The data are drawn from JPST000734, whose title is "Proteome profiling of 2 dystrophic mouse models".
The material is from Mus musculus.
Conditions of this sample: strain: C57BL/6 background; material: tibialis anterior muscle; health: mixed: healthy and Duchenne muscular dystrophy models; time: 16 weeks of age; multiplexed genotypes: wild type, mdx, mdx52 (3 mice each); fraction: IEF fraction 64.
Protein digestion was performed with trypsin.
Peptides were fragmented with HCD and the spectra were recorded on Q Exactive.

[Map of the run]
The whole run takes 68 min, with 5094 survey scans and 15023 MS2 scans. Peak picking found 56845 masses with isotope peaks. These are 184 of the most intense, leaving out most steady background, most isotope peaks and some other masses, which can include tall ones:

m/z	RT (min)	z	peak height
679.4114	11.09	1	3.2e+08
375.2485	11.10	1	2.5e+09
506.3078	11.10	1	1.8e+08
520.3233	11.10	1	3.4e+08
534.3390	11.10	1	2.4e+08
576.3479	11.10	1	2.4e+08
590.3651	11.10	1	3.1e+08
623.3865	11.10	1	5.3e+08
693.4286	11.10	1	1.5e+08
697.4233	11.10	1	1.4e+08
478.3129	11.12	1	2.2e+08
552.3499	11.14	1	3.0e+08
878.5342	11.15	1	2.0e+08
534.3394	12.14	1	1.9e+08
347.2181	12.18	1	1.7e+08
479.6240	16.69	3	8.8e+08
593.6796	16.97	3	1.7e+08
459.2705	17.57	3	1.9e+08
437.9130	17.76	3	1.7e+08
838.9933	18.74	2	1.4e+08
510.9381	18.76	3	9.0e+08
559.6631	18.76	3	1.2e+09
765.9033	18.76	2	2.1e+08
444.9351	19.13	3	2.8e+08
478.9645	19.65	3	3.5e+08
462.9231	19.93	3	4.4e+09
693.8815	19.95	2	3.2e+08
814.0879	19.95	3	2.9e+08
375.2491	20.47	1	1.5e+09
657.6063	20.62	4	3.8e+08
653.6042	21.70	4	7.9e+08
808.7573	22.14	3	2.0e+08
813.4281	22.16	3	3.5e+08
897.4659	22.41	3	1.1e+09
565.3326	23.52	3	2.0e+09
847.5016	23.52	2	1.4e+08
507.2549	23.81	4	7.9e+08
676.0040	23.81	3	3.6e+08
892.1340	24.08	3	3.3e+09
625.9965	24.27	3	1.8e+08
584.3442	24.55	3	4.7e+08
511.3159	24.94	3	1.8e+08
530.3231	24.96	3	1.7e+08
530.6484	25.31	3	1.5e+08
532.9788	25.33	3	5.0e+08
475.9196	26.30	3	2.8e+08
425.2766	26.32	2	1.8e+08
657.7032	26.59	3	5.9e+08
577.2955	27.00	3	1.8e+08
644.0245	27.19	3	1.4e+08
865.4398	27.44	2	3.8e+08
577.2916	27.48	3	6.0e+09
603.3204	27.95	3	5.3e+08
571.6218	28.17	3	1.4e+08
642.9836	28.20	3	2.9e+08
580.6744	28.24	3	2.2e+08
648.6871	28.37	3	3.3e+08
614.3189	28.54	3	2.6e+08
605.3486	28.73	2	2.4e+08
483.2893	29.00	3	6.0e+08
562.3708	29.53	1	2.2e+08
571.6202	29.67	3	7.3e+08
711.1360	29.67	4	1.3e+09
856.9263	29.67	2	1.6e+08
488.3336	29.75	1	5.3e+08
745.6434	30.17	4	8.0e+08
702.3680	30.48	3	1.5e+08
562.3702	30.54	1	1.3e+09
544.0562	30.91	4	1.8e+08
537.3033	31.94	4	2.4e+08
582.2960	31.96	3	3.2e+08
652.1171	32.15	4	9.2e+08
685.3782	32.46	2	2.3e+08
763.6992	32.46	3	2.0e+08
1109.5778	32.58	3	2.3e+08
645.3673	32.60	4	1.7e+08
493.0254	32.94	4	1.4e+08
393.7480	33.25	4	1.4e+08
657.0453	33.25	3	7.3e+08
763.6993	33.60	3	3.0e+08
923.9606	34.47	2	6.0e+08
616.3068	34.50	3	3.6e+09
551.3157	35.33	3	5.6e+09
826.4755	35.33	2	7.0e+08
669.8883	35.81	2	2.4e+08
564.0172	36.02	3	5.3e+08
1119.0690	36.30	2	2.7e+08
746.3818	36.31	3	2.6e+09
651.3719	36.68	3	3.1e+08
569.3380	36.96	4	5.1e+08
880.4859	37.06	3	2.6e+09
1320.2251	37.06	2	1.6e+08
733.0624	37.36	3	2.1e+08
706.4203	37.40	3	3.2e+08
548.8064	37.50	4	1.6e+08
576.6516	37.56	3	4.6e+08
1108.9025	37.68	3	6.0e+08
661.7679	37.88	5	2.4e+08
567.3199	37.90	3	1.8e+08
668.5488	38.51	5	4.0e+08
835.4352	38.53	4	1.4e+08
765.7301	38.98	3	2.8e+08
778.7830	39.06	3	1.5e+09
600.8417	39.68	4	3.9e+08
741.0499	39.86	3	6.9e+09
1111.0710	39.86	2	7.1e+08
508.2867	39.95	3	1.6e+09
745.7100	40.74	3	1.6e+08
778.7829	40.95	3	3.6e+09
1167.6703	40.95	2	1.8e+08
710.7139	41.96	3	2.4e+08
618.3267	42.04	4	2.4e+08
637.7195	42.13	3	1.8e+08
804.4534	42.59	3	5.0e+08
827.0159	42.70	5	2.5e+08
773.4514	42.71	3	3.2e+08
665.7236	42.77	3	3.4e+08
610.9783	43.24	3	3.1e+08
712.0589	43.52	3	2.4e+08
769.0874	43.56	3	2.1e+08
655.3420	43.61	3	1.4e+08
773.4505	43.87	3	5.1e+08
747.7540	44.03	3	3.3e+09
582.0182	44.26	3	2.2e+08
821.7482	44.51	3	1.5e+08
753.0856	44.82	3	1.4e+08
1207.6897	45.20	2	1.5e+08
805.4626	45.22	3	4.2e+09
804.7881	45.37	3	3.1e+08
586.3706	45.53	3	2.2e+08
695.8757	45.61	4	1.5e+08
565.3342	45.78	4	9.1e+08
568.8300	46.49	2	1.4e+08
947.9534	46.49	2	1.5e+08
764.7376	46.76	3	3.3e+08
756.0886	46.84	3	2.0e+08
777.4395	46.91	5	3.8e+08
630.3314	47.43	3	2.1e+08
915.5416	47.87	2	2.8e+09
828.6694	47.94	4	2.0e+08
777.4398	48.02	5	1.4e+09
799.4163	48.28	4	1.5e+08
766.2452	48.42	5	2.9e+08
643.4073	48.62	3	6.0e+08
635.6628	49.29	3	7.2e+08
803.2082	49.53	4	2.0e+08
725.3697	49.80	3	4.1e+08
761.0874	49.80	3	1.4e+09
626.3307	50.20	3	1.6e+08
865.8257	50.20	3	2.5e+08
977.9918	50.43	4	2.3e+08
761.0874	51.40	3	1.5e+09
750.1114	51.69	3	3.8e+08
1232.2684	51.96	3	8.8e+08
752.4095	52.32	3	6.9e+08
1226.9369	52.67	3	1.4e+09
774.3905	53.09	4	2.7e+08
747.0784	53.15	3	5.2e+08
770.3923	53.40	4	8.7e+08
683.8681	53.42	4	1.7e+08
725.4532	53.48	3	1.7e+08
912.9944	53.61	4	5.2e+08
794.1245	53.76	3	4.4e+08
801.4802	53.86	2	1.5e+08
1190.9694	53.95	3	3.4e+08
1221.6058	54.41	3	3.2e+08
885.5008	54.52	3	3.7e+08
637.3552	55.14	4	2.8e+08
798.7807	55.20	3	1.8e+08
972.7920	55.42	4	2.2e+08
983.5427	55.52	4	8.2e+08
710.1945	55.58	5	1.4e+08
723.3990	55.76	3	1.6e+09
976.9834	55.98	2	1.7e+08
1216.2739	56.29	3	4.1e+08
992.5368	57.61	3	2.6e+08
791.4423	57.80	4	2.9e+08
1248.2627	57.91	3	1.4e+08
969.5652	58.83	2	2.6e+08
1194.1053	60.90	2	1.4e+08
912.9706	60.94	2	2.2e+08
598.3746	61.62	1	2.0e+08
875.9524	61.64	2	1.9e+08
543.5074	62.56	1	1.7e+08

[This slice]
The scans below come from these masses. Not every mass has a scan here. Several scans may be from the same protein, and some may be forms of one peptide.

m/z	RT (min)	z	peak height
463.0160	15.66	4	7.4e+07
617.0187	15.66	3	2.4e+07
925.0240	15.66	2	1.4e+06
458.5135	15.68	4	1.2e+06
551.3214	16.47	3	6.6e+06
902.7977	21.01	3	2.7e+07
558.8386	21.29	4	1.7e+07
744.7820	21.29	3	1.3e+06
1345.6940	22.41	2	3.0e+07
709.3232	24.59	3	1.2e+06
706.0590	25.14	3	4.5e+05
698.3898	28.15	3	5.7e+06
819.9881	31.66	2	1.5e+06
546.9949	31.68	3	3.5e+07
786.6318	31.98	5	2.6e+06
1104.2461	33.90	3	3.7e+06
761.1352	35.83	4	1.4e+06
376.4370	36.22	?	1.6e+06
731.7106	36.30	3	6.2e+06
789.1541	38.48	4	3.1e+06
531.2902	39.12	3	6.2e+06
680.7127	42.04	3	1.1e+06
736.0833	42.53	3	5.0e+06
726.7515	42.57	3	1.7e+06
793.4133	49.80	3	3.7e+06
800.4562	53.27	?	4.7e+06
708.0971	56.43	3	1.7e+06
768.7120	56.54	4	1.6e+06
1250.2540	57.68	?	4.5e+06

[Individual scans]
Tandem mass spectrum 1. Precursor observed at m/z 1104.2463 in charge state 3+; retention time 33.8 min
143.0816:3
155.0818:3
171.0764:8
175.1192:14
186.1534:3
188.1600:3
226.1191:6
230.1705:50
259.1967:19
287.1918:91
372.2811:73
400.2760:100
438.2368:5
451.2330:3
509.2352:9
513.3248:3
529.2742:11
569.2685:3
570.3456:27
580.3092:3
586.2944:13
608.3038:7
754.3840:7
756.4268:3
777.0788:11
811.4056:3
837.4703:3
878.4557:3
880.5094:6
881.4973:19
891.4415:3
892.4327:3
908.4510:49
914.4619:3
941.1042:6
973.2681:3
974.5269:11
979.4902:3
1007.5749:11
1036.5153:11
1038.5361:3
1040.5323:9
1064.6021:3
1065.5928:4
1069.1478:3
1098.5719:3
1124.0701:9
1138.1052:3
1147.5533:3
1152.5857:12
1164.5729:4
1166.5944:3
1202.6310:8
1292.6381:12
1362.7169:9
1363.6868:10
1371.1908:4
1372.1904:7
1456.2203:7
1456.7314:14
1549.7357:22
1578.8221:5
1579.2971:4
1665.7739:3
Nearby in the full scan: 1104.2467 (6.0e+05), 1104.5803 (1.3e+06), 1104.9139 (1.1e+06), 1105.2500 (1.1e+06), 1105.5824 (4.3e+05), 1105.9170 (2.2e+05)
Assigned peaks: 175.1192 = y1, 529.2742 = y5, 586.2944 = y6, 754.3840 = y8, 811.4056 = y9, 908.4510 = y10, 979.4902 = y11, 1036.5153 = y12, 1164.5729 = y13, 1292.6381 = y15, 1363.6868 = y16, 1549.7357 = y18, 1124.0701 = y23 2+, 1152.5857 = y24 2+, 1371.1908 = y29 2+, 1456.2203 = y31 2+, 287.1918 = b1, 400.2760 = b2, 513.3248 = b3, 570.3456 = b4, 837.4703 = b7, 1007.5749 = b9, 1064.6021 = b10, 881.4973 = b15 2+, 974.5269 = b17 2+, 1138.1052 = b21 2+, 569.2685 = y6-NH3, 891.4415 = y10-NH3, 1147.5533 = y13-NH3, 259.1967 = a1, 372.2811 = a2, 1098.5719 = p-NH3 3+, 143.0816 = int. P(ox)G-CO, 155.0818 = int. GP, 171.0764 = int. P(ox)G, 226.1191 = int. GPA, 438.2368 = int. PP(ox)GAV, 451.2330 = int. PAGPAG, 509.2352 = int. P(ox)GPP(ox)GA, 230.1705 = cleaved tag, 1456.7314 = y31 2+ 13C
Call: (tmt)-GLP(ox)GPP(ox)GAVGPAGK(tmt)DGEAGAQGAPGPAGPAGER
Certainty: 0.70
Other possibilities: anything else, 0.30
From: Collagen alpha-1(I) chain (Col1a1, P11087), if the peptide is right

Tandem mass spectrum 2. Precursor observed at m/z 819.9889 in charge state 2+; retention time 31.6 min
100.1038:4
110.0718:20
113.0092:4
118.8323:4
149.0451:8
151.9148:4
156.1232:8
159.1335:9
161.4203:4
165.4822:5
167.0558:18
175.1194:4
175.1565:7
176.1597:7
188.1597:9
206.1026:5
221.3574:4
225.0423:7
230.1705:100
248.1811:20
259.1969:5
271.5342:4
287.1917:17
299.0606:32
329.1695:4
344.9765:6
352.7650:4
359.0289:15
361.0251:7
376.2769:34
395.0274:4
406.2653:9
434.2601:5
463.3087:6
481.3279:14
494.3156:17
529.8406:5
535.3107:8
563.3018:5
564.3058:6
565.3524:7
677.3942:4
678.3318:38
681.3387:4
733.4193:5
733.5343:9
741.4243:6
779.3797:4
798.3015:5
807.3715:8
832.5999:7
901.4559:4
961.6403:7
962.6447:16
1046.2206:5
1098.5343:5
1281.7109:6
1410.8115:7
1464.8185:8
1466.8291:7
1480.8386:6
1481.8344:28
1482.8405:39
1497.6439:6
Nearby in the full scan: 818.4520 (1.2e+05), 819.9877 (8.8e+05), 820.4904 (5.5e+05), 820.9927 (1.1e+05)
Assigned peaks: 376.2769 = y1, 733.5343 = y2, 832.5999 = y3, 961.6403 = y4, 481.3279 = y4 2+, 287.1917 = b1, 434.2601 = b2, 563.3018 = b3, 678.3318 = b4, 807.3715 = b5, 529.8406 = y5-H2O 2+, 259.1969 = a1, 406.2653 = a2, 535.3107 = a3, 779.3797 = a5, 230.1705 = cleaved tag
Call: (tmt)-GFEDEVK(tmt)K(tmt)
Certainty: 0.99
From: eIF5-mimic protein 2 (Bzw1, Q9CQC6)

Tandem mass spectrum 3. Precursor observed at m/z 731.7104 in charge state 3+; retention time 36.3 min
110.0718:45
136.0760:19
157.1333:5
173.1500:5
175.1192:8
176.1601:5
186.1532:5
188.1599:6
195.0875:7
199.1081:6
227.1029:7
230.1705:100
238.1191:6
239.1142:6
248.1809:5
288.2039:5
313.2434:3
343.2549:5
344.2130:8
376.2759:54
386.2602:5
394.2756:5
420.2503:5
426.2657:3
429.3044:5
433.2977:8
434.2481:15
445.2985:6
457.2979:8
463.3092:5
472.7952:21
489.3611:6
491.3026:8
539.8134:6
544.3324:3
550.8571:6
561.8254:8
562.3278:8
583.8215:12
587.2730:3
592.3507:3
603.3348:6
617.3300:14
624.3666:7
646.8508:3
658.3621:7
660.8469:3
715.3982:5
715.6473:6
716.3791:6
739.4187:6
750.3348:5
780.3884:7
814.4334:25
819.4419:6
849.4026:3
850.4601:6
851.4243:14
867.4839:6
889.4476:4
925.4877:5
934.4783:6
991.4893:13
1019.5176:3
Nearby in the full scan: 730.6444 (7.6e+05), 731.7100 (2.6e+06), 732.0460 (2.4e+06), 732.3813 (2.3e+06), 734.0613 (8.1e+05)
Assigned peaks: 819.4419 = y5, 934.4783 = y6, 991.4893 = y7, 344.2130 = b1, 457.2979 = b2, 617.3300 = b3, 780.3884 = b4, 851.4243 = b5, 429.3044 = a2, 544.3324 = int. DAK(tmt), 110.0718 = imm. H, 136.0760 = imm. Y, 230.1705 = cleaved tag
Call: (tmt)-NIC(cam)YAITHGDAK(tmt)DQE
Certainty: 0.75
Other possibilities: anything else, 0.25

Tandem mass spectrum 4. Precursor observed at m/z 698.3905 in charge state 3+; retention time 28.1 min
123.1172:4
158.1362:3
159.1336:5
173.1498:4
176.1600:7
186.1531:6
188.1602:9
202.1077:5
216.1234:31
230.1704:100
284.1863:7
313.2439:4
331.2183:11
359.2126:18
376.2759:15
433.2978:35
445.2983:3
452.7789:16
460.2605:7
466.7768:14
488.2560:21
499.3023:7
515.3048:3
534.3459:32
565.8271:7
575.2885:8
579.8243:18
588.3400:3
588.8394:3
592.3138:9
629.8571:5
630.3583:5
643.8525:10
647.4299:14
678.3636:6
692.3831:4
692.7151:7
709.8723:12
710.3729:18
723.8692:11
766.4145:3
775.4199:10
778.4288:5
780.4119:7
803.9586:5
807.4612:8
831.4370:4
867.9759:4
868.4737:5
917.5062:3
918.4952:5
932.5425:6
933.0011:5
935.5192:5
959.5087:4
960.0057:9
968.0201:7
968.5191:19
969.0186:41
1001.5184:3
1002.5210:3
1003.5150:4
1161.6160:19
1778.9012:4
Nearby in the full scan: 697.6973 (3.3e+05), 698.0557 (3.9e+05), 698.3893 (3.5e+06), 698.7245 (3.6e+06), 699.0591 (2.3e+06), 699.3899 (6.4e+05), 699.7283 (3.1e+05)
Assigned peaks: 376.2759 = y1, 433.2978 = y2, 534.3459 = y3, 647.4299 = y4, 807.4612 = y5, 935.5192 = y6, 1161.6160 = y8, 867.9759 = y11 2+, 359.2126 = b1, 488.2560 = b2, 575.2885 = b3, 932.5425 = b4, 466.7768 = b4 2+, 515.3048 = b5 2+, 579.8243 = b6 2+, 643.8525 = b7 2+, 723.8692 = b8 2+, 780.4119 = b9 2+, 917.5062 = y6-H2O, 918.4952 = y6-NH3, 331.2183 = a1, 460.2605 = a2, 692.3831 = p-H2O 3+, 692.7151 = p-NH3 3+, 445.2983 = int. SK(tmt), 230.1704 = cleaved tag, 868.4737 = y11 2+ 13C
Call: (tmt)-EESK(tmt)PEQC(cam)LTGK(tmt)
Certainty: 0.99
From: Phosphatidate phosphatase LPIN1 (Lpin1, Q91ZP3)

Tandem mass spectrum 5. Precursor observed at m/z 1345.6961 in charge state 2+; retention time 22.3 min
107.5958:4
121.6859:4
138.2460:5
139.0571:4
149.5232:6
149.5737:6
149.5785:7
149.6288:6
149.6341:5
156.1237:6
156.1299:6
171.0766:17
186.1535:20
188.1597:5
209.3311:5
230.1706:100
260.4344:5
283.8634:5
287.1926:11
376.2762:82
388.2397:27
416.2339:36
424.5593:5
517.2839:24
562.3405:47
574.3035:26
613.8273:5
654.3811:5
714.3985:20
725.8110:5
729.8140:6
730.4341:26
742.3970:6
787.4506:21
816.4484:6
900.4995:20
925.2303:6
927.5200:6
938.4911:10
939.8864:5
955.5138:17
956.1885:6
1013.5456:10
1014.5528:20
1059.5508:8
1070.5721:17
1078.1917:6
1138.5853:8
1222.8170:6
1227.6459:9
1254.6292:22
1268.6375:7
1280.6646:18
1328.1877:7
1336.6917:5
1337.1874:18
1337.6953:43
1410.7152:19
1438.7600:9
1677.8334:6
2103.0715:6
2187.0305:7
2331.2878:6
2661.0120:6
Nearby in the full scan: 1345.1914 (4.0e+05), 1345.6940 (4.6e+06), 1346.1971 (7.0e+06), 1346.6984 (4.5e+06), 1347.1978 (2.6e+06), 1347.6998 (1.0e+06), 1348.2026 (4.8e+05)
Assigned peaks: 376.2762 = y1, 562.3405 = y3, 730.4341 = y5, 787.4506 = y6, 900.4995 = y7, 1013.5456 = y8, 1070.5721 = y9, 1280.6646 = y11, 1337.6953 = y12, 287.1926 = b1, 416.2339 = b2, 517.2839 = b3, 574.3035 = b4, 742.3970 = b6, 955.5138 = b8, 1254.6292 = b11, 1410.7152 = b13, 1677.8334 = b16, 938.4911 = b8-NH3, 388.2397 = a2, 714.3985 = a6, 927.5200 = a8, 1336.6917 = p-H2O 2+, 1337.1874 = p-NH3 2+, 171.0766 = int. P(ox)G, 230.1706 = cleaved tag
Call: (tmt)-GETGPAGRP(ox)GEVGPP(ox)GP(ox)P(ox)GPAGEK(tmt)
Certainty: 0.70
Other possibilities: anything else, 0.30
From: Collagen alpha-1(I) chain (Col1a1, P11087), if the peptide is right

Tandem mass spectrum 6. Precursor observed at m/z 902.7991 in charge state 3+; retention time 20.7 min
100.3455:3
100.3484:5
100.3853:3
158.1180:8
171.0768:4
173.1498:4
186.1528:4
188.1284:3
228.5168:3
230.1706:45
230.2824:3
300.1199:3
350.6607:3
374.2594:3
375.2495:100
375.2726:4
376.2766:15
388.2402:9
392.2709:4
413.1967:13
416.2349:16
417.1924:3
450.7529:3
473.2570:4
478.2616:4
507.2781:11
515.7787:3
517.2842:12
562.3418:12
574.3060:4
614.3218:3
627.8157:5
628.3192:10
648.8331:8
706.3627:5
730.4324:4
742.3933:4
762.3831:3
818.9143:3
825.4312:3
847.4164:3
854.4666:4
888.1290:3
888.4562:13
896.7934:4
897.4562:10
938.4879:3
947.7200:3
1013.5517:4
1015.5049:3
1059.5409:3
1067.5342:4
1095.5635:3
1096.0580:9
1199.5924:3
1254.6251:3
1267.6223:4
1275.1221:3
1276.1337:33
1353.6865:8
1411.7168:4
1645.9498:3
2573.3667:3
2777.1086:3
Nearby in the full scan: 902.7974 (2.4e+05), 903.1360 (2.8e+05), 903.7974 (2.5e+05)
Assigned peaks: 376.2766 = y1, 562.3418 = y3, 730.4324 = y5, 450.7529 = y7 2+, 1013.5517 = y8, 507.2781 = y8 2+, 648.8331 = y11 2+, 1095.5635 = y21 2+, 416.2349 = b2, 517.2842 = b3, 574.3060 = b4, 742.3933 = b6, 478.2616 = b8 2+, 1254.6251 = b11, 627.8157 = b11 2+, 1353.6865 = b12, 762.3831 = b14 2+, 818.9143 = b15 2+, 847.4164 = b16 2+, 938.4879 = b8-NH3, 388.2402 = a2, 896.7934 = p-H2O 3+, 300.1199 = int. P(ox)GE, 230.1706 = cleaved tag
Call: (tmt)-GETGPAGRP(ox)GEVGP(ox)P(ox)GP(ox)P(ox)GPAGEK(tmt)
Certainty: 0.70
Other possibilities: anything else, 0.30
From: Collagen alpha-1(I) chain (Col1a1, P11087), if the peptide is right

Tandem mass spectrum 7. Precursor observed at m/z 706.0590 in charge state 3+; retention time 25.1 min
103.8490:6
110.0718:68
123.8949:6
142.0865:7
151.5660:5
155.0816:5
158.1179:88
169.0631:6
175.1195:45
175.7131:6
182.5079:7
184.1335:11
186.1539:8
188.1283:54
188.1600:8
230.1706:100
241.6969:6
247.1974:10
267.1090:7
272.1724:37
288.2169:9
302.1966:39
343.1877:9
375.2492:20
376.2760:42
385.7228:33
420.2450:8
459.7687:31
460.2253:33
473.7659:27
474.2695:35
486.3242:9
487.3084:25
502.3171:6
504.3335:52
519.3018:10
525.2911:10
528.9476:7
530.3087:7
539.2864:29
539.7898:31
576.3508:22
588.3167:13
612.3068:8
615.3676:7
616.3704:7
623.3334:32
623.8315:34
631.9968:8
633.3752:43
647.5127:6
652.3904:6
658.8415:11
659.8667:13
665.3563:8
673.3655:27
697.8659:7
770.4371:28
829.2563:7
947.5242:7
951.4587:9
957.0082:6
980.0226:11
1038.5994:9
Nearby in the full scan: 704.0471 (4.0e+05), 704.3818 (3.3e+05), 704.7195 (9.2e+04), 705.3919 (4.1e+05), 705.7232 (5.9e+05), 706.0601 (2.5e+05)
Assigned peaks: 376.2760 = y1, 504.3335 = y2, 633.3752 = y3, 770.4371 = y4, 385.7228 = y4 2+, 519.3018 = y7 2+, 460.2253 = b2, 473.7659 = b4 2+, 539.2864 = b5 2+, 623.3334 = b7 2+, 486.3242 = y2-H2O, 487.3084 = y2-NH3, 615.3676 = y3-H2O, 110.0718 = imm. H, 230.1706 = cleaved tag, 474.2695 = b4 2+ 13C, 539.7898 = b5 2+ 13C, 616.3704 = y3-H2O 13C, 623.8315 = b7 2+ 13C
Call: (tmt)-DDK(tmt)EMPAVHEQK(tmt) selected as M+2
Certainty: 0.99
From: Triadin (Trdn, E9Q9K5)

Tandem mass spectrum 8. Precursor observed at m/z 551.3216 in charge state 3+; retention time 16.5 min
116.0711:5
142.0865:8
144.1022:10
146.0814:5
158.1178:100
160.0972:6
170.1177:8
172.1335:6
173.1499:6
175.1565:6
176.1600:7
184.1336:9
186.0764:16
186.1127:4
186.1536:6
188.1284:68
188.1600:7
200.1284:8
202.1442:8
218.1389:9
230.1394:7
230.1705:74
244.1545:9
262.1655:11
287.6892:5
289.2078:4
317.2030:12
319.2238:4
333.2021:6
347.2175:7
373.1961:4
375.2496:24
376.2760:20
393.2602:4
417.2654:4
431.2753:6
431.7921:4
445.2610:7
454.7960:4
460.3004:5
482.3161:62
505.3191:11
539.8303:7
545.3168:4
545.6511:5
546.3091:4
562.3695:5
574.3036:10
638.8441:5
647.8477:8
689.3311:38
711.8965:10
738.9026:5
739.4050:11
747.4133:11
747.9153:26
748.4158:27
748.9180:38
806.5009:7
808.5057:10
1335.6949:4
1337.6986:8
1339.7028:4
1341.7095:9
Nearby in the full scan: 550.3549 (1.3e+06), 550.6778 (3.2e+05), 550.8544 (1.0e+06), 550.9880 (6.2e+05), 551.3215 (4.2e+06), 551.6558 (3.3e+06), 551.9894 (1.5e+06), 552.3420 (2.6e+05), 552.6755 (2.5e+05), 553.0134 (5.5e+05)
Assigned peaks: 376.2760 = y1, 505.3191 = y2, 431.7921 = y3 2+, 482.3161 = y4 2+, 539.8303 = y5 2+, 317.2030 = b1, 445.2610 = b2, 574.3036 = b3, 689.3311 = b4, 638.8441 = b7 2+, 244.1545 = y2-H2O 2+, 289.2078 = a1, 417.2654 = a2, 546.3091 = a3, 545.3168 = p-H2O 3+, 545.6511 = p-NH3 3+, 230.1705 = cleaved tag
Call: (tmt)-SQEDTK(tmt)EK(tmt)
Certainty: 0.99
From: Snurportin-1 (Snupn, Q80W37)

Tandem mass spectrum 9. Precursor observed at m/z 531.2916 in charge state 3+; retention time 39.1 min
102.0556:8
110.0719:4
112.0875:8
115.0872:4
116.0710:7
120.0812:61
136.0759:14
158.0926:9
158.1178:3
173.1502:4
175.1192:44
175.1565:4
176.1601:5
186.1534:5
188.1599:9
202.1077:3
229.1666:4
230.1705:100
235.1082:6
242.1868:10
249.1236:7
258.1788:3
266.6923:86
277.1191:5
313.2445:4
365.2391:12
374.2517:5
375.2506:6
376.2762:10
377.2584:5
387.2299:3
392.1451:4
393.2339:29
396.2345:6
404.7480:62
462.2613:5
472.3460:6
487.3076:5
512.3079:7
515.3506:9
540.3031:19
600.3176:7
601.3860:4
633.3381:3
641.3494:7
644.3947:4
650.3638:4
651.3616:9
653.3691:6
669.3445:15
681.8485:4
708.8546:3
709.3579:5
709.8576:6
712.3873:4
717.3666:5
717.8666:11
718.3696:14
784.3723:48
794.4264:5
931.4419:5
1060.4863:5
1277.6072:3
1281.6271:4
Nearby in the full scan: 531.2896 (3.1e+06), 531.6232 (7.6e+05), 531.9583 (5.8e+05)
Assigned peaks: 175.1192 = y1, 266.6923 = y2 2+, 404.7480 = y4 2+, 462.2613 = y5 2+, 600.3176 = y7 2+, 393.2339 = b1, 540.3031 = b2, 669.3445 = b3, 784.3723 = b4, 931.4419 = b5, 1060.4863 = b6, 158.0926 = y1-NH3, 515.3506 = y2-NH3, 258.1788 = y2-NH3 2+, 644.3947 = y3-NH3, 396.2345 = y4-NH3 2+, 365.2391 = a1, 512.3079 = a2, 641.3494 = a3, 249.1236 = int. FE-CO, 277.1191 = int. FE, 392.1451 = int. FED, 487.3076 = int. EK(tmt), 102.0556 = imm. E, 112.0875 = imm. R-NH3, 120.0812 = imm. F, 136.0759 = imm. Y, 230.1705 = cleaved tag
Call: (tmt)-YFEDFEK(tmt)R
Certainty: 0.99
From: DNA polymerase beta (Polb, Q8K409)

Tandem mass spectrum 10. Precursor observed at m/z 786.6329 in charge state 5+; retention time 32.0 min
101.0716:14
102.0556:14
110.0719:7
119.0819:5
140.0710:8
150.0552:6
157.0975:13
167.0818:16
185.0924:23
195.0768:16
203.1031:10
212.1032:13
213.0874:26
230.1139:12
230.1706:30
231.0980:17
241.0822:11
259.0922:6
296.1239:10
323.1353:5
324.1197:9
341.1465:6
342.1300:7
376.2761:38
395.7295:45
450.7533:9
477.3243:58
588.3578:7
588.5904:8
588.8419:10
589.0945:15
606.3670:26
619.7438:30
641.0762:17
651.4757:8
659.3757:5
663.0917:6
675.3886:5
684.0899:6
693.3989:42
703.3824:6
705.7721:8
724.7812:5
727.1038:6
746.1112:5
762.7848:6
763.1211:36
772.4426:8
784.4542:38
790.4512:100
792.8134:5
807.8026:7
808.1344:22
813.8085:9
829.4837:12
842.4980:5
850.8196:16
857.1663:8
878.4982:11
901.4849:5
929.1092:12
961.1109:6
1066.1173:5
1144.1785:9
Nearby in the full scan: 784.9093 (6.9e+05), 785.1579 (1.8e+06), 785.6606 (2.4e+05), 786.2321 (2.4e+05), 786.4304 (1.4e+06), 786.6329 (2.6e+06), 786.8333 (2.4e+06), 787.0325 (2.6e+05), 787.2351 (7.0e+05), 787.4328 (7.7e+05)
Assigned peaks: 376.2761 = y1, 477.3243 = y2, 606.3670 = y3, 693.3989 = y4, 790.4512 = y5, 395.7295 = y5 2+, 651.4757 = b3 2+, 961.1109 = b8 2+, 641.0762 = b8 3+, 684.0899 = b9 3+, 727.1038 = b10 3+, 746.1112 = b11 3+, 784.4542 = b12 3+, 808.1344 = b13 3+, 850.8196 = b14 3+, 588.3578 = y3-H2O, 675.3886 = y4-H2O, 772.4426 = y5-H2O, 901.4849 = y6-NH3, 450.7533 = y6-H2O 2+, 157.0975 = int. PS-CO, 167.0818 = int. PS-H2O, 185.0924 = int. PS, 203.1031 = int. TE-CO, 212.1032 = int. QT-H2O, 213.0874 = int. TE-H2O, 230.1139 = int. QT, 231.0980 = int. TE, 241.0822 = int. EE-H2O, 259.0922 = int. EE, 101.0716 = imm. Q, 102.0556 = imm. E, 230.1706 = cleaved tag
Call: (tmt)-K(tmt)K(tmt)K(tmt)PFM(ox)LDEEGDAQTEETQPSETK(tmt) selected as M+1
Certainty: 0.85
Other possibilities: (tmt)-K(tmt)K(tmt)K(tmt)P(ox)FMLDEEGDAQTEETQPSETK(tmt) selected as M+1, 0.10
The site of the modification is ambiguous.
From: Eukaryotic translation initiation factor 2 subunit 2 (Eif2s2, Q99L45)

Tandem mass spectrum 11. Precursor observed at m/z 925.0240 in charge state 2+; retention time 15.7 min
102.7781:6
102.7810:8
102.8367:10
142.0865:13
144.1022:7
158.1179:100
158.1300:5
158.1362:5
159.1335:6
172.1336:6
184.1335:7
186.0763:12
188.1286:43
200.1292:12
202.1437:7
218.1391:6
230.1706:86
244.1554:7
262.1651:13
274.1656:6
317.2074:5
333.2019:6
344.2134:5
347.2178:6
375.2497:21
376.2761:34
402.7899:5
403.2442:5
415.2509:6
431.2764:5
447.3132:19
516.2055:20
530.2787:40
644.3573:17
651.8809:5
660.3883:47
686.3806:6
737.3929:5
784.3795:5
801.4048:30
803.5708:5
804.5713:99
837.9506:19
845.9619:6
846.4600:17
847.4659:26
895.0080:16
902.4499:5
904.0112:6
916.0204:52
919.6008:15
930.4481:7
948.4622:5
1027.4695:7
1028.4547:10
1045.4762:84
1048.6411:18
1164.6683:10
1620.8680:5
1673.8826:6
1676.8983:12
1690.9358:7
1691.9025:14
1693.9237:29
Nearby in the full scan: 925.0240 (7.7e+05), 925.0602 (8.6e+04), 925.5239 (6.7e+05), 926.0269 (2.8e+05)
Assigned peaks: 376.2761 = y1, 447.3132 = y2, 804.5713 = y3, 919.6008 = y4, 1048.6411 = y5, 660.3883 = y7 2+, 344.2134 = b1, 415.2509 = b2, 530.2787 = b3, 686.3806 = b4, 801.4048 = b5, 930.4481 = b6, 1045.4762 = b7, 737.3929 = b9 2+, 651.8809 = y7-NH3 2+, 784.3795 = b5-NH3, 1027.4695 = b7-H2O, 1028.4547 = b7-NH3, 902.4499 = a6, 916.0204 = p-H2O 2+, 516.2055 = int. DRDE, 230.1706 = cleaved tag
Call: (tmt)-NADRDEDK(tmt)AK(tmt)
Certainty: 0.99
From: Phosphorylase b kinase regulatory subunit alpha, skeletal muscle isoform (Phka1, P18826) (or a close relative)

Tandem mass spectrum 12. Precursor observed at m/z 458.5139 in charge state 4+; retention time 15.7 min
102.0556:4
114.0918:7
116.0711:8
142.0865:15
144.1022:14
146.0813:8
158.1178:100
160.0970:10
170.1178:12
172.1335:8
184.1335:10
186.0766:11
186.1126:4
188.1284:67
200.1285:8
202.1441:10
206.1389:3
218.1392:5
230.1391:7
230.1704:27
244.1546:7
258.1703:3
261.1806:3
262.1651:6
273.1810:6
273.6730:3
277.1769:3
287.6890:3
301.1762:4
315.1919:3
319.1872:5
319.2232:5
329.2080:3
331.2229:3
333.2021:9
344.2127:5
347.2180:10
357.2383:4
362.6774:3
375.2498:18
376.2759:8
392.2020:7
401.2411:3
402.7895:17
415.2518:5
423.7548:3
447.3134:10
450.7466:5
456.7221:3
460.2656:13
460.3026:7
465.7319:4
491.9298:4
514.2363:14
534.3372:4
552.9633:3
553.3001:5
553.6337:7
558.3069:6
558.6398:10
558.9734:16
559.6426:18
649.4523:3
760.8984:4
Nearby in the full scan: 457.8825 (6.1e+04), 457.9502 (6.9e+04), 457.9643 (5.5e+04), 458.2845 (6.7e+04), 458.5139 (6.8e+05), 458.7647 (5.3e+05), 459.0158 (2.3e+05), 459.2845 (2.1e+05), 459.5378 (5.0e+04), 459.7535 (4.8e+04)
Assigned peaks: 376.2759 = y1, 447.3134 = y2, 402.7895 = y3 2+, 460.3026 = y4 2+, 344.2127 = b1, 415.2518 = b2, 392.2020 = b5 2+, 456.7221 = b6 2+, 514.2363 = b7 2+, 102.0556 = imm. E, 230.1704 = cleaved tag
Call: (tmt)-NADRD(-h2o)EDK(tmt)AK(tmt)
Certainty: 0.20
Other possibilities: (tmt)-NAD(-h2o)RDEDK(tmt)AK(tmt), 0.20; anything else, 0.60
The site of the modification is ambiguous.
From: Phosphorylase b kinase regulatory subunit alpha, skeletal muscle isoform (Phka1, P18826) (or a close relative), if the peptide is right

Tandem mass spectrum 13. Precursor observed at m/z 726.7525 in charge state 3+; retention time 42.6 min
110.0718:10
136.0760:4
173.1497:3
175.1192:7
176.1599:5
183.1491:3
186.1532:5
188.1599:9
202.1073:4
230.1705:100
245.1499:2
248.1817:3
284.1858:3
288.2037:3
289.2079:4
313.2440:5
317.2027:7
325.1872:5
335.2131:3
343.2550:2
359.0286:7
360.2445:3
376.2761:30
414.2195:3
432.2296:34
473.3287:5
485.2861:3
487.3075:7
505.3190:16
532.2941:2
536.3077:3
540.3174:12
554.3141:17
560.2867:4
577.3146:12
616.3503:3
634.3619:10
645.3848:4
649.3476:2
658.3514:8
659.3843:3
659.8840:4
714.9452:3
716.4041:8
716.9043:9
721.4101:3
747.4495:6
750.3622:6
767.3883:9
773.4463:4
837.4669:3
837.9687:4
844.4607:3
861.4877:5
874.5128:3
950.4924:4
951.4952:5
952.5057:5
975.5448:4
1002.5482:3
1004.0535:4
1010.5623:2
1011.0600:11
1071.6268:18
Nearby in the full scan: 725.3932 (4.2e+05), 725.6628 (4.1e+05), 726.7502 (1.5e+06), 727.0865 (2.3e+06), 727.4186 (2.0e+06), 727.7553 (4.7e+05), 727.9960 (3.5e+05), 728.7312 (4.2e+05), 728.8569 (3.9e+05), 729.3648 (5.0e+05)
Assigned peaks: 376.2761 = y1, 505.3190 = y2, 634.3619 = y3, 747.4495 = y4, 861.4877 = y5, 1071.6268 = y7, 714.9452 = y8 2+, 317.2027 = b1, 432.2296 = b2, 560.2867 = b3, 750.3622 = b4, 554.3141 = b5 2+, 659.3843 = b7 2+, 716.4041 = b8 2+, 837.4669 = b10 2+, 487.3075 = y2-H2O, 616.3503 = y3-H2O, 844.4607 = y5-NH3, 414.2195 = b2-H2O, 289.2079 = a1, 532.2941 = a3, 325.1872 = int. PLN, 773.4463 = int. QW(kyn)K(tmt)P, 230.1705 = cleaved tag, 716.9043 = b8 2+ 13C, 837.9687 = b10 2+ 13C
Call: (tmt)-SDQW(kyn)K(tmt)PLNLEEK(tmt)
Certainty: 0.90
From: Eukaryotic translation initiation factor 4 gamma 1 (Eif4g1, Q6NZJ6)

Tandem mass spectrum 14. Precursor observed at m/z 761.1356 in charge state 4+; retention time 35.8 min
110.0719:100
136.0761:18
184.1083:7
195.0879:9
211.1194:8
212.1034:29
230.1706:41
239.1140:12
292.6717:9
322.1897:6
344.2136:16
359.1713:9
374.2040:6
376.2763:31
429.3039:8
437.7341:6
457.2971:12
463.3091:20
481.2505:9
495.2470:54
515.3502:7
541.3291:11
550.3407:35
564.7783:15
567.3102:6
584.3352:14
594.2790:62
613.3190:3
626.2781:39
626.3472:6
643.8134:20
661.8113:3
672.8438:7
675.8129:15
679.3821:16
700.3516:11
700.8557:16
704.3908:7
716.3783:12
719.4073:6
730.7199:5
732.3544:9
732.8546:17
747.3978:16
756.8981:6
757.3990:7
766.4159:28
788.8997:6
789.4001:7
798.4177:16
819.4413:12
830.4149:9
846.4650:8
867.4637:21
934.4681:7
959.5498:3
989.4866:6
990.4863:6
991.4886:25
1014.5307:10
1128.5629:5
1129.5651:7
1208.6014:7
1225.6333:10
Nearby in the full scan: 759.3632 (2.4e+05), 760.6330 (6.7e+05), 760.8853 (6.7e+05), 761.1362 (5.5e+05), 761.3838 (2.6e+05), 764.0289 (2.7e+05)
Assigned peaks: 376.2763 = y1, 463.3091 = y2, 550.3407 = y3, 679.3821 = y4, 766.4159 = y5, 867.4637 = y6, 1014.5307 = y7, 1225.6333 = y9, 613.3190 = y9 2+, 322.1897 = b4 2+, 437.7341 = b7 2+, 989.4866 = b8, 495.2470 = b8 2+, 626.2781 = b10 2+, 675.8129 = b11 2+, 732.3544 = b12 2+, 788.8997 = b13 2+, 1208.6014 = y9-NH3, 672.8438 = y10-H2O 2+, 626.3472 = b4-NH3, 830.4149 = b14-H2O 2+, 184.1083 = int. PN-CO, 211.1194 = int. TH-CO, 212.1034 = int. PN, 239.1140 = int. TH, 359.1713 = int. PNF, 110.0719 = imm. H, 230.1706 = cleaved tag, 732.8546 = b12 2+ 13C, 789.4001 = b13 2+ 13C, 990.4863 = b8 13C, 991.4886 = b8 13C2
Call: (tmt)-RGAESSGDM(ox)DVLLTHPNFTSESSK(tmt) selected as M+2
Certainty: 0.98
From: DNA polymerase beta (Polb, Q8K409)

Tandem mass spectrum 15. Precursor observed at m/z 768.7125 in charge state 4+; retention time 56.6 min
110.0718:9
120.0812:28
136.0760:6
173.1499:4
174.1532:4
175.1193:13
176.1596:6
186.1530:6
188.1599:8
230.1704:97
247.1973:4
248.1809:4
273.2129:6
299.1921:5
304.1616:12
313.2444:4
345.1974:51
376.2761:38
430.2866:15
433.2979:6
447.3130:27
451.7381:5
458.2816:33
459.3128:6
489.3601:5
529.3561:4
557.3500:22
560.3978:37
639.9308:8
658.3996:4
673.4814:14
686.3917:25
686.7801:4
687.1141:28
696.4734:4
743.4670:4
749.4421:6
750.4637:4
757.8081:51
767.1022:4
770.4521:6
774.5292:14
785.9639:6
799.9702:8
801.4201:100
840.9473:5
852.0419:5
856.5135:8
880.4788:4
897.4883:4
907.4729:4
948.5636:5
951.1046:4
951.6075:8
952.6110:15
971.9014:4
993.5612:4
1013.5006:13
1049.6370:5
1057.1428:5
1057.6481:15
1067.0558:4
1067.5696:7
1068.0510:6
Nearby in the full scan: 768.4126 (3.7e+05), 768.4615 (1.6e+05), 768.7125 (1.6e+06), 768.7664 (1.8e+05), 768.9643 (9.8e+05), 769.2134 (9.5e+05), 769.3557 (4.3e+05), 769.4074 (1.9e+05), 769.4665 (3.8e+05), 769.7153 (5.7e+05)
Assigned peaks: 376.2761 = y1, 447.3130 = y2, 560.3978 = y3, 673.4814 = y4, 774.5292 = y5, 639.9308 = y7 2+, 696.4734 = y8 2+, 687.1141 = y11 3+, 757.8081 = y13 3+, 345.1974 = b1, 458.2816 = b2, 557.3500 = b3, 686.3917 = b4, 801.4201 = b5, 1013.5006 = b7, 840.9473 = b10 2+, 897.4883 = b11 2+, 430.2866 = a2, 529.3561 = a3, 658.3996 = a4, 459.3128 = int. K(tmt)T, 880.4788 = int. PDK(tmt)FY, 993.5612 = int. PDK(tmt)FYI, 120.0812 = imm. F, 136.0760 = imm. Y, 230.1704 = cleaved tag
Call: (tmt)-DIVEDPDK(tmt)FYIFK(tmt)TILAK(tmt)
Certainty: 0.99
From: Sarcalumenin (Srl, Q7TQ48)

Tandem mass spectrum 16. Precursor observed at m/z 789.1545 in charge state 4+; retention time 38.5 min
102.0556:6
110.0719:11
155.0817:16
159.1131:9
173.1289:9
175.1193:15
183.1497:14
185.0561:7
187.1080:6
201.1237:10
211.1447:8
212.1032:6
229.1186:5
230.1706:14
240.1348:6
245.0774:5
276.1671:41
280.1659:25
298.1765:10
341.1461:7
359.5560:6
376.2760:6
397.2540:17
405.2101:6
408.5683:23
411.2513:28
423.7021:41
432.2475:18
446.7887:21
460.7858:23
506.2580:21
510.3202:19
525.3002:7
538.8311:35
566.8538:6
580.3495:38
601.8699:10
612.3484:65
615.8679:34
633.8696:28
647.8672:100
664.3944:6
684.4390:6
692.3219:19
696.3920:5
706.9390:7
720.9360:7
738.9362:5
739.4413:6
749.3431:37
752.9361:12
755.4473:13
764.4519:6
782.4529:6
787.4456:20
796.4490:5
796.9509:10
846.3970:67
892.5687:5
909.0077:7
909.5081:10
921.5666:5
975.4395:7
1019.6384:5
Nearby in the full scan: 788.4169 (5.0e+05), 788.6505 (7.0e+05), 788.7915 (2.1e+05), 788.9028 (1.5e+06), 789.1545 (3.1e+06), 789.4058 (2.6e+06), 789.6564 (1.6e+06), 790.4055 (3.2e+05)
Assigned peaks: 175.1193 = y1, 276.1671 = y2, 405.2101 = y3, 506.2580 = y4, 692.3219 = y6, 749.3431 = y7, 846.3970 = y8, 423.7021 = y8 2+, 975.4395 = y9, 684.4390 = b4, 411.2513 = b5 2+, 460.7858 = b6 2+, 1019.6384 = b7, 510.3202 = b7 2+, 538.8311 = b8 2+, 359.5560 = b8 3+, 612.3484 = b9 2+, 408.5683 = b9 3+, 647.8672 = b10 2+, 432.2475 = b10 3+, 696.3920 = b11 2+, 752.9361 = b12 2+, 796.4490 = b13 2+, 787.4456 = b13-H2O 2+, 909.0077 = b16-H2O 2+, 909.5081 = b16-NH3 2+, 155.0817 = int. PG, 159.1131 = int. SV-CO, 173.1289 = int. LS-CO, 183.1497 = int. PL-CO, 187.1080 = int. SV, 201.1237 = int. LS, 211.1447 = int. PL, 212.1032 = int. PGG, 229.1186 = int. LD, 245.0774 = int. DE, 280.1659 = int. PLS-H2O, 298.1765 = int. PLS, 341.1461 = int. EPGG, 102.0556 = imm. E, 110.0719 = imm. H, 230.1706 = cleaved tag, 796.9509 = b13 2+ 13C
Call: (tmt)-RLGQHVVGM(ox)APLSVGSLDDEPGGETETR selected as M+1
Certainty: 0.99
From: Elongation factor Ts, mitochondrial (Tsfm, Q9CZR8)

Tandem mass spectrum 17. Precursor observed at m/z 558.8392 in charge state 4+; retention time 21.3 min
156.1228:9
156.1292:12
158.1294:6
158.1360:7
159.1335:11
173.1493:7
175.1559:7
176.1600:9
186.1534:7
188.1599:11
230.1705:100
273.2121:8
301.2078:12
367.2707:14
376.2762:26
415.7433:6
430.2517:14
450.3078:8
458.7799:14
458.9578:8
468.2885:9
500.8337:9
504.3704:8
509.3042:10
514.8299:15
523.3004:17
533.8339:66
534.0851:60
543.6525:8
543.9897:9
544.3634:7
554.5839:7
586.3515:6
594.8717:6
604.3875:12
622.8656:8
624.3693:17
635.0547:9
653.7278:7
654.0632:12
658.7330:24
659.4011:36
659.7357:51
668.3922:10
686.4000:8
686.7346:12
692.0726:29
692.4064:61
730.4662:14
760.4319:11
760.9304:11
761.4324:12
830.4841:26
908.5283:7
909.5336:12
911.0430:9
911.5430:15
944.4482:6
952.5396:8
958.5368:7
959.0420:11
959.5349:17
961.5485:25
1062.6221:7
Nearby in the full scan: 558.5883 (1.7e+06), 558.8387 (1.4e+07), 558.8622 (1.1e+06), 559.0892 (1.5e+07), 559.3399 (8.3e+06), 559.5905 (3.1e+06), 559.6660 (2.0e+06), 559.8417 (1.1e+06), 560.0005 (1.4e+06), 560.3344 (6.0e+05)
Assigned peaks: 376.2762 = y1, 604.3875 = y2, 830.4841 = y4, 415.7433 = y4 2+, 301.2078 = b1, 430.2517 = b2, 458.7799 = b4 2+, 523.3004 = b5 2+, 468.2885 = b6 3+, 543.6525 = b8 3+, 273.2121 = a1, 554.5839 = p-NH3 4+, 230.1705 = cleaved tag, 543.9897 = b8 3+ 13C
Call: (tmt)-AEK(tmt)EEK(tmt)PEK(succ)K(tmt)
Certainty: 0.90
From: Triadin (Trdn, E9Q9K5)

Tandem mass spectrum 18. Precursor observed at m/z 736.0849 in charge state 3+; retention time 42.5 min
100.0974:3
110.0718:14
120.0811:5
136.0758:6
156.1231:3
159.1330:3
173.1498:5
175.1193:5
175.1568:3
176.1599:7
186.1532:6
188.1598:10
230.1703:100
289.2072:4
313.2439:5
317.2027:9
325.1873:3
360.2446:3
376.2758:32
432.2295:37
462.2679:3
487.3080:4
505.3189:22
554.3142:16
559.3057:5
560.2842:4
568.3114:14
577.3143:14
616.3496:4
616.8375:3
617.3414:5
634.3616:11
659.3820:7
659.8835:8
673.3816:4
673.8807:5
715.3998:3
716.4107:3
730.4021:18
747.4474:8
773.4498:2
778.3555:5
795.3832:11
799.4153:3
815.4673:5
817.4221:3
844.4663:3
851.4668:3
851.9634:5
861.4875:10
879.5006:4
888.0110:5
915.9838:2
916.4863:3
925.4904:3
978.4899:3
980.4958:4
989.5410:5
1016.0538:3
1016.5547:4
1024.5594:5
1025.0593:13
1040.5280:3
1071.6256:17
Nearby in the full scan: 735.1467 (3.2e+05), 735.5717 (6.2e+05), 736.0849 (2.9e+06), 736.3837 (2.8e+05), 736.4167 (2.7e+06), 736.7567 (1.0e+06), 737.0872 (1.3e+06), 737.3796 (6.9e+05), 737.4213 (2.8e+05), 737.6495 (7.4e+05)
Compared with scan 13, the neutral mass is about 28.00 Da heavier. Shared peaks include that scan's b2, b3, y1, y2, y3, y4, y5 and y7. Shifted by that mass, divided by the ion's charge: that scan's b4 to 778.3555, b5 2+ to 568.3114, b7 2+ to 673.3816, b8 2+ to 730.4021, b10 2+ to 851.4668.
Assigned peaks: 376.2758 = y1, 505.3189 = y2, 634.3616 = y3, 747.4474 = y4, 861.4875 = y5, 1071.6256 = y7, 888.0110 = y10 2+, 317.2027 = b1, 432.2295 = b2, 560.2842 = b3, 778.3555 = b4, 568.3114 = b5 2+, 616.8375 = b6 2+, 673.3816 = b7 2+, 730.4021 = b8 2+, 851.4668 = b10 2+, 915.9838 = b11 2+, 487.3080 = y2-H2O, 616.3496 = y3-H2O, 844.4663 = y5-NH3, 815.4673 = y9-NH3 2+, 879.5006 = y10-NH3 2+, 559.3057 = b5-H2O 2+, 289.2072 = a1, 325.1873 = int. PLN, 230.1703 = cleaved tag, 673.8807 = b7 2+ 13C, 851.9634 = b10 2+ 13C, 916.4863 = b11 2+ 13C
Call: (tmt)-SDQW(diox)K(tmt)PLNLEEK(tmt)
Certainty: 0.90
From: Eukaryotic translation initiation factor 4 gamma 1 (Eif4g1, Q6NZJ6)

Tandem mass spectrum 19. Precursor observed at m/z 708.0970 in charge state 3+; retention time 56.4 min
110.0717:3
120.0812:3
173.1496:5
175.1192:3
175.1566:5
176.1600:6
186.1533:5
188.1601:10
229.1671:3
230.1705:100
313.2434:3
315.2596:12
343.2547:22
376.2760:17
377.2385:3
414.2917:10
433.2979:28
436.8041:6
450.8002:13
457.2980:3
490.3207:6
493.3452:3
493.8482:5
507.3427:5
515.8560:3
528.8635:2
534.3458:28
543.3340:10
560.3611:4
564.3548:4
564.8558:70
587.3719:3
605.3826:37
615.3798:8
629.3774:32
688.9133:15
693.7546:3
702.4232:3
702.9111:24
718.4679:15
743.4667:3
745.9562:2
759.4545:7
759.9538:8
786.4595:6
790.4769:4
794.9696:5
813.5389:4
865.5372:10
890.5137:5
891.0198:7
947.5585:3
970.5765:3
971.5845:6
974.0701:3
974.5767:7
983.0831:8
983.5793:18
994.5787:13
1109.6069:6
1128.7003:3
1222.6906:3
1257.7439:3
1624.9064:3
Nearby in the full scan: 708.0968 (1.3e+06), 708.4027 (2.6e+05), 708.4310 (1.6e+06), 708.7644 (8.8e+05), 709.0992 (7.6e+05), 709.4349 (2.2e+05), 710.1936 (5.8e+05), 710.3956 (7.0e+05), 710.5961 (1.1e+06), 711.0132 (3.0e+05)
Assigned peaks: 376.2760 = y1, 433.2979 = y2, 534.3458 = y3, 605.3826 = y4, 718.4679 = y5, 865.5372 = y6, 994.5787 = y7, 1109.6069 = y8, 1222.6906 = y9, 790.4769 = y10 2+, 890.5137 = y12 2+, 343.2547 = b1, 414.2917 = b2, 543.3340 = b3, 450.8002 = b4 2+, 507.3427 = b5 2+, 1128.7003 = b6, 564.8558 = b6 2+, 1257.7439 = b7, 629.3774 = b7 2+, 702.9111 = b8 2+, 759.4545 = b9 2+, 794.9696 = b10 2+, 587.3719 = y4-H2O, 786.4595 = b10-NH3 2+, 315.2596 = a1, 702.4232 = p-NH3 3+, 120.0812 = imm. F, 230.1705 = cleaved tag, 759.9538 = b9 2+ 13C, 891.0198 = y12 2+ 13C
Call: (tmt)-IAEK(tmt)IDEFLATGK(tmt)
Certainty: 0.99
From: DNA polymerase beta (Polb, Q8K409)

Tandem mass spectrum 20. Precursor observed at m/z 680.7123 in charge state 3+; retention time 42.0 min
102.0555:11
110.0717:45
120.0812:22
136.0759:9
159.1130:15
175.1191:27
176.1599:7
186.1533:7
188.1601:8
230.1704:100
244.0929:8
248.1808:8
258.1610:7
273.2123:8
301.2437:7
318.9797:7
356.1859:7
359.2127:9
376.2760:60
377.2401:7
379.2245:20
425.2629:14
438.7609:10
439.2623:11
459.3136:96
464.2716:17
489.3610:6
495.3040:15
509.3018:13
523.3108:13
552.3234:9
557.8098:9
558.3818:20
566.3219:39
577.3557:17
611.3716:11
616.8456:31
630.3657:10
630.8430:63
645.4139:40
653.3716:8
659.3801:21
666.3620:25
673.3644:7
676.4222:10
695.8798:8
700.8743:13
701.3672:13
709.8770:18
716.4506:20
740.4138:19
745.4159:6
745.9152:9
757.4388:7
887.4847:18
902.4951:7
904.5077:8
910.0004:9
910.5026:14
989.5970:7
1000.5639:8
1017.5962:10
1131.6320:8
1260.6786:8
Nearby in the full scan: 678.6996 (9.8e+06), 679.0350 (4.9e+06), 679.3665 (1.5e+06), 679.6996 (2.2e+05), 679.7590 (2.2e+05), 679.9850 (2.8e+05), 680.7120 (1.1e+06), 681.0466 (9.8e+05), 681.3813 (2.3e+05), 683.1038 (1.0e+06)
Assigned peaks: 376.2760 = y1, 523.3108 = y2, 359.2127 = b1, 258.1610 = b2 2+, 757.4388 = b4, 379.2245 = b4 2+, 904.5077 = b5, 1017.5962 = b6, 509.3018 = b6 2+, 1131.6320 = b7, 566.3219 = b7 2+, 1260.6786 = b8, 630.8430 = b8 2+, 666.3620 = b9 2+, 709.8770 = b10 2+, 459.3136 = y2-CH4SO, 558.3818 = y3-CH4SO, 645.4139 = y4-CH4SO, 716.4506 = y5-CH4SO, 611.3716 = b3-NH3, 740.4138 = b4-NH3, 887.4847 = b5-NH3, 1000.5639 = b6-NH3, 557.8098 = b7-NH3 2+, 700.8743 = b10-H2O 2+, 701.3672 = b10-NH3 2+, 989.5970 = a6, 659.3801 = p-CH4SO 3+, 102.0555 = imm. E, 120.0812 = imm. F, 230.1704 = cleaved tag
Call: (tmt)-ERIEFLNEASVM(ox)K(tmt)
Certainty: 0.99
From: Insulin receptor (Insr, P15208) (or a close relative)

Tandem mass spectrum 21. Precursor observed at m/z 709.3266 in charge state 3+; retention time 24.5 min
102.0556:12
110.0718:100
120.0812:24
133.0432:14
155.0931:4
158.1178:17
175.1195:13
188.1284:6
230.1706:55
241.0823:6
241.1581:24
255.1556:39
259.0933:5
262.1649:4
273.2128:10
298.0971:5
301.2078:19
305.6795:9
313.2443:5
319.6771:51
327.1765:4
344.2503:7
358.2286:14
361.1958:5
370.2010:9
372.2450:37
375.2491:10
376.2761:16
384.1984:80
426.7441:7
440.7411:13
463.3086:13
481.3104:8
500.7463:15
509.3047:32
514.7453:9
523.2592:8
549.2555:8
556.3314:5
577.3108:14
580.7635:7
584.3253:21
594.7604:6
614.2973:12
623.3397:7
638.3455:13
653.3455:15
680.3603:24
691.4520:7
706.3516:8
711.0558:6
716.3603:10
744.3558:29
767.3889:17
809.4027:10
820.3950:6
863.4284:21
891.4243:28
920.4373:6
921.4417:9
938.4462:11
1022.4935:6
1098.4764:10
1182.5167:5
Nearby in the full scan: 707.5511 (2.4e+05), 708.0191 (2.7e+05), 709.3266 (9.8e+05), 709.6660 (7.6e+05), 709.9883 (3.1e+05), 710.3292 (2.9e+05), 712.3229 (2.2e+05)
Assigned peaks: 376.2761 = y1, 463.3086 = y2, 623.3397 = y3, 680.3603 = y4, 809.4027 = y5, 938.4462 = y6, 1098.4764 = y7, 301.2078 = b1, 358.2286 = b2, 584.3253 = b4, 744.3558 = b5, 891.4243 = b6, 514.7453 = b7 2+, 594.7604 = b8 2+, 920.4373 = y6-H2O, 273.2128 = a1, 556.3314 = a4, 716.3603 = a5, 863.4284 = a6, 102.0556 = imm. E, 110.0718 = imm. H, 120.0812 = imm. F, 133.0432 = imm. C(cam), 230.1706 = cleaved tag
Call: (tmt)-AGPEC(cam)FHC(cam)EEGC(cam)SK(tmt)
Certainty: 0.99
From: Nuclear transcription factor, X-box binding-like 1 (Nfxl1, E9Q8I7)

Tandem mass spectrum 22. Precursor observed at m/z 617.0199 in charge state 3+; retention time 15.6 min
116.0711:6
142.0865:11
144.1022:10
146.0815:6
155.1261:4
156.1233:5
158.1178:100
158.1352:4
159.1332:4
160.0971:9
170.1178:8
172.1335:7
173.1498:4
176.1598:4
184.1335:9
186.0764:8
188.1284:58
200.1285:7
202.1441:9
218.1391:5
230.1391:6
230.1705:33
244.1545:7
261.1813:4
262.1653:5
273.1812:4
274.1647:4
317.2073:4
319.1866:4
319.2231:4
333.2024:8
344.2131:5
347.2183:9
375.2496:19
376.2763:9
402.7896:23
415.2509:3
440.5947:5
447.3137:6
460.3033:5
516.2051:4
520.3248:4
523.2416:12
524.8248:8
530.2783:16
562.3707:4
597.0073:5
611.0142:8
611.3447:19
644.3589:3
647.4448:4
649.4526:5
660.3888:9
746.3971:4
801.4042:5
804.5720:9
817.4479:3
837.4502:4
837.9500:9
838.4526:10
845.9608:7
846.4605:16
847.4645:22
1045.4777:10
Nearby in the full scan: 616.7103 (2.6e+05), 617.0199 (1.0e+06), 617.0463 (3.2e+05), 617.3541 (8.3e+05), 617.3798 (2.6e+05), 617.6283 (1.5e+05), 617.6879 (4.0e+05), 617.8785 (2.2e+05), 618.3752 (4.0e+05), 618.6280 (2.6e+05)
The same neutral mass as scan 11, in a different charge state and at about the same time. The peaks in common include that scan's b2, b3, b5, b7, y1, y2, y3 and y7 2+.
Assigned peaks: 376.2763 = y1, 447.3137 = y2, 804.5720 = y3, 402.7896 = y3 2+, 460.3033 = y4 2+, 524.8248 = y5 2+, 660.3888 = y7 2+, 440.5947 = y7 3+, 344.2131 = b1, 415.2509 = b2, 530.2783 = b3, 801.4042 = b5, 1045.4777 = b7, 523.2416 = b7 2+, 611.0142 = p-H2O 3+, 611.3447 = p-NH3 3+, 516.2051 = int. DRDE, 230.1705 = cleaved tag
Call: (tmt)-NADRDEDK(tmt)AK(tmt)
Certainty: 0.99
From: Phosphorylase b kinase regulatory subunit alpha, skeletal muscle isoform (Phka1, P18826) (or a close relative)

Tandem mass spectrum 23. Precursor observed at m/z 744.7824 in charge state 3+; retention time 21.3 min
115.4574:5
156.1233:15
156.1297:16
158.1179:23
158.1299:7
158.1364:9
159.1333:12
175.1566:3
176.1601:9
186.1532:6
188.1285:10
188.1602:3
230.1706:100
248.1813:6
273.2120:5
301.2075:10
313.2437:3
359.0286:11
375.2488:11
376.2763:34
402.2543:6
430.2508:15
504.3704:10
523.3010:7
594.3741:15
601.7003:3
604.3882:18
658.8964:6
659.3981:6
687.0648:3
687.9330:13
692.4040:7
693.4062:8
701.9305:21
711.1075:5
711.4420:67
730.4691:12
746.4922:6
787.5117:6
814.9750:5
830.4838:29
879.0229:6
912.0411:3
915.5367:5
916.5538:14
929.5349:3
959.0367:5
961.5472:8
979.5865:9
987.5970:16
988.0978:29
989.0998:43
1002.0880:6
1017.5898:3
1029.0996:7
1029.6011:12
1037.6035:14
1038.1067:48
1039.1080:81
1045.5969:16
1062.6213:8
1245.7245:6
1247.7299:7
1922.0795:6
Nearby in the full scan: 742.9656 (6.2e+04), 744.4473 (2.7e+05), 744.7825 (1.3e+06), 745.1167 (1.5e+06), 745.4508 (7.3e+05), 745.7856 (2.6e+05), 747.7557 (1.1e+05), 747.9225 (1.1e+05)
The same neutral mass as scan 17, at another charge and at about the same time. The peaks in common include that scan's b1, b2, b5 2+, y1, y2 and y4.
Assigned peaks: 376.2763 = y1, 604.3882 = y2, 830.4838 = y4, 594.3741 = y5 2+, 658.8964 = y6 2+, 601.7003 = y8 3+, 301.2075 = b1, 430.2508 = b2, 787.5117 = b3, 916.5538 = b4, 1045.5969 = b5, 523.3010 = b5 2+, 701.9305 = b6 2+, 814.9750 = b8 2+, 273.2120 = a1, 402.2543 = a2, 230.1706 = cleaved tag, 659.3981 = y6 2+ 13C
Call: (tmt)-AEK(tmt)EEK(tmt)PEK(succ)K(tmt)
Certainty: 0.90
From: Triadin (Trdn, E9Q9K5)

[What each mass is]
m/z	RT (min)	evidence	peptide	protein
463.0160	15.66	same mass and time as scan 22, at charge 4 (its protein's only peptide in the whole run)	(tmt)-NADRDEDK(tmt)AK(tmt)	Phka1 (or a close relative) (rests on one peptide)
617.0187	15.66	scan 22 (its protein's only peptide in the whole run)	(tmt)-NADRDEDK(tmt)AK(tmt)	Phka1 (or a close relative) (rests on one peptide)
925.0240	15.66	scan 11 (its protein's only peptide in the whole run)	(tmt)-NADRDEDK(tmt)AK(tmt)	Phka1 (or a close relative) (rests on one peptide)
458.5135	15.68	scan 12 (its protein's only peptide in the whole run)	(tmt)-NADRD(-h2o)EDK(tmt)AK(tmt) (only a guess)	Phka1 (or a close relative), if the peptide is right (rests on one peptide)
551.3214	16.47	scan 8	(tmt)-SQEDTK(tmt)EK(tmt)	Snupn
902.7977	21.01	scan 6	(tmt)-GETGPAGRP(ox)GEVGP(ox)P(ox)GP(ox)P(ox)GPAGEK(tmt) (uncertain)	Col1a1, if the peptide is right
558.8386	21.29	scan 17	(tmt)-AEK(tmt)EEK(tmt)PEK(succ)K(tmt)	Trdn
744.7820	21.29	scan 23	(tmt)-AEK(tmt)EEK(tmt)PEK(succ)K(tmt)	Trdn
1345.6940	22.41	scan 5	(tmt)-GETGPAGRP(ox)GEVGPP(ox)GP(ox)P(ox)GPAGEK(tmt) (uncertain)	Col1a1, if the peptide is right
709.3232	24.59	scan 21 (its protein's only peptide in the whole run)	(tmt)-AGPEC(cam)FHC(cam)EEGC(cam)SK(tmt)	Nfxl1 (rests on one peptide)
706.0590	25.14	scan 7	(tmt)-DDK(tmt)EMPAVHEQK(tmt) selected as M+2	Trdn
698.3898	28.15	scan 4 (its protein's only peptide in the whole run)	(tmt)-EESK(tmt)PEQC(cam)LTGK(tmt)	Lpin1 (rests on one peptide)
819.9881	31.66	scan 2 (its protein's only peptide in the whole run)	(tmt)-GFEDEVK(tmt)K(tmt)	Bzw1 (rests on one peptide)
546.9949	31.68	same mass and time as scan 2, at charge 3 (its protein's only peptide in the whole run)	(tmt)-GFEDEVK(tmt)K(tmt)	Bzw1 (rests on one peptide)
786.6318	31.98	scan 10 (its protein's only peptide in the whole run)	(tmt)-K(tmt)K(tmt)K(tmt)PFM(ox)LDEEGDAQTEETQPSETK(tmt) selected as M+1 (site uncertain)	Eif2s2 (rests on one peptide)
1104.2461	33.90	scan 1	(tmt)-GLP(ox)GPP(ox)GAVGPAGK(tmt)DGEAGAQGAPGPAGPAGER (uncertain)	Col1a1, if the peptide is right
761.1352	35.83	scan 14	(tmt)-RGAESSGDM(ox)DVLLTHPNFTSESSK(tmt) selected as M+2	Polb
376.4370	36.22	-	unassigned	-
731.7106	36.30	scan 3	(tmt)-NIC(cam)YAITHGDAK(tmt)DQE (uncertain)	-
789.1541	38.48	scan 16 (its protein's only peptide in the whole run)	(tmt)-RLGQHVVGM(ox)APLSVGSLDDEPGGETETR selected as M+1	Tsfm (rests on one peptide)
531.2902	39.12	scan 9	(tmt)-YFEDFEK(tmt)R	Polb
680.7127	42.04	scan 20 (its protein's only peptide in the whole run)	(tmt)-ERIEFLNEASVM(ox)K(tmt)	Insr (or a close relative) (rests on one peptide)
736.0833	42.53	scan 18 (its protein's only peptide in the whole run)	(tmt)-SDQW(diox)K(tmt)PLNLEEK(tmt)	Eif4g1 (rests on one peptide)
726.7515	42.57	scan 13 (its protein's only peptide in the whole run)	(tmt)-SDQW(kyn)K(tmt)PLNLEEK(tmt)	Eif4g1 (rests on one peptide)
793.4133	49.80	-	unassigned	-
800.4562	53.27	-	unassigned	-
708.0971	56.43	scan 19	(tmt)-IAEK(tmt)IDEFLATGK(tmt)	Polb
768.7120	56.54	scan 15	(tmt)-DIVEDPDK(tmt)FYIFK(tmt)TILAK(tmt)	Srl
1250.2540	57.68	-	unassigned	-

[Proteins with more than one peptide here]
- Scans 7, 17 and 23: 2 peptides of Triadin (Trdn, E9Q9K5). These scans cover residues 149-158 and 251-262 of its 693 residues.
- Scans 9, 14 and 19: 3 peptides of DNA polymerase beta (Polb, Q8K409). These scans cover residues 69-81, 142-149 and 183-206 of its 335 residues.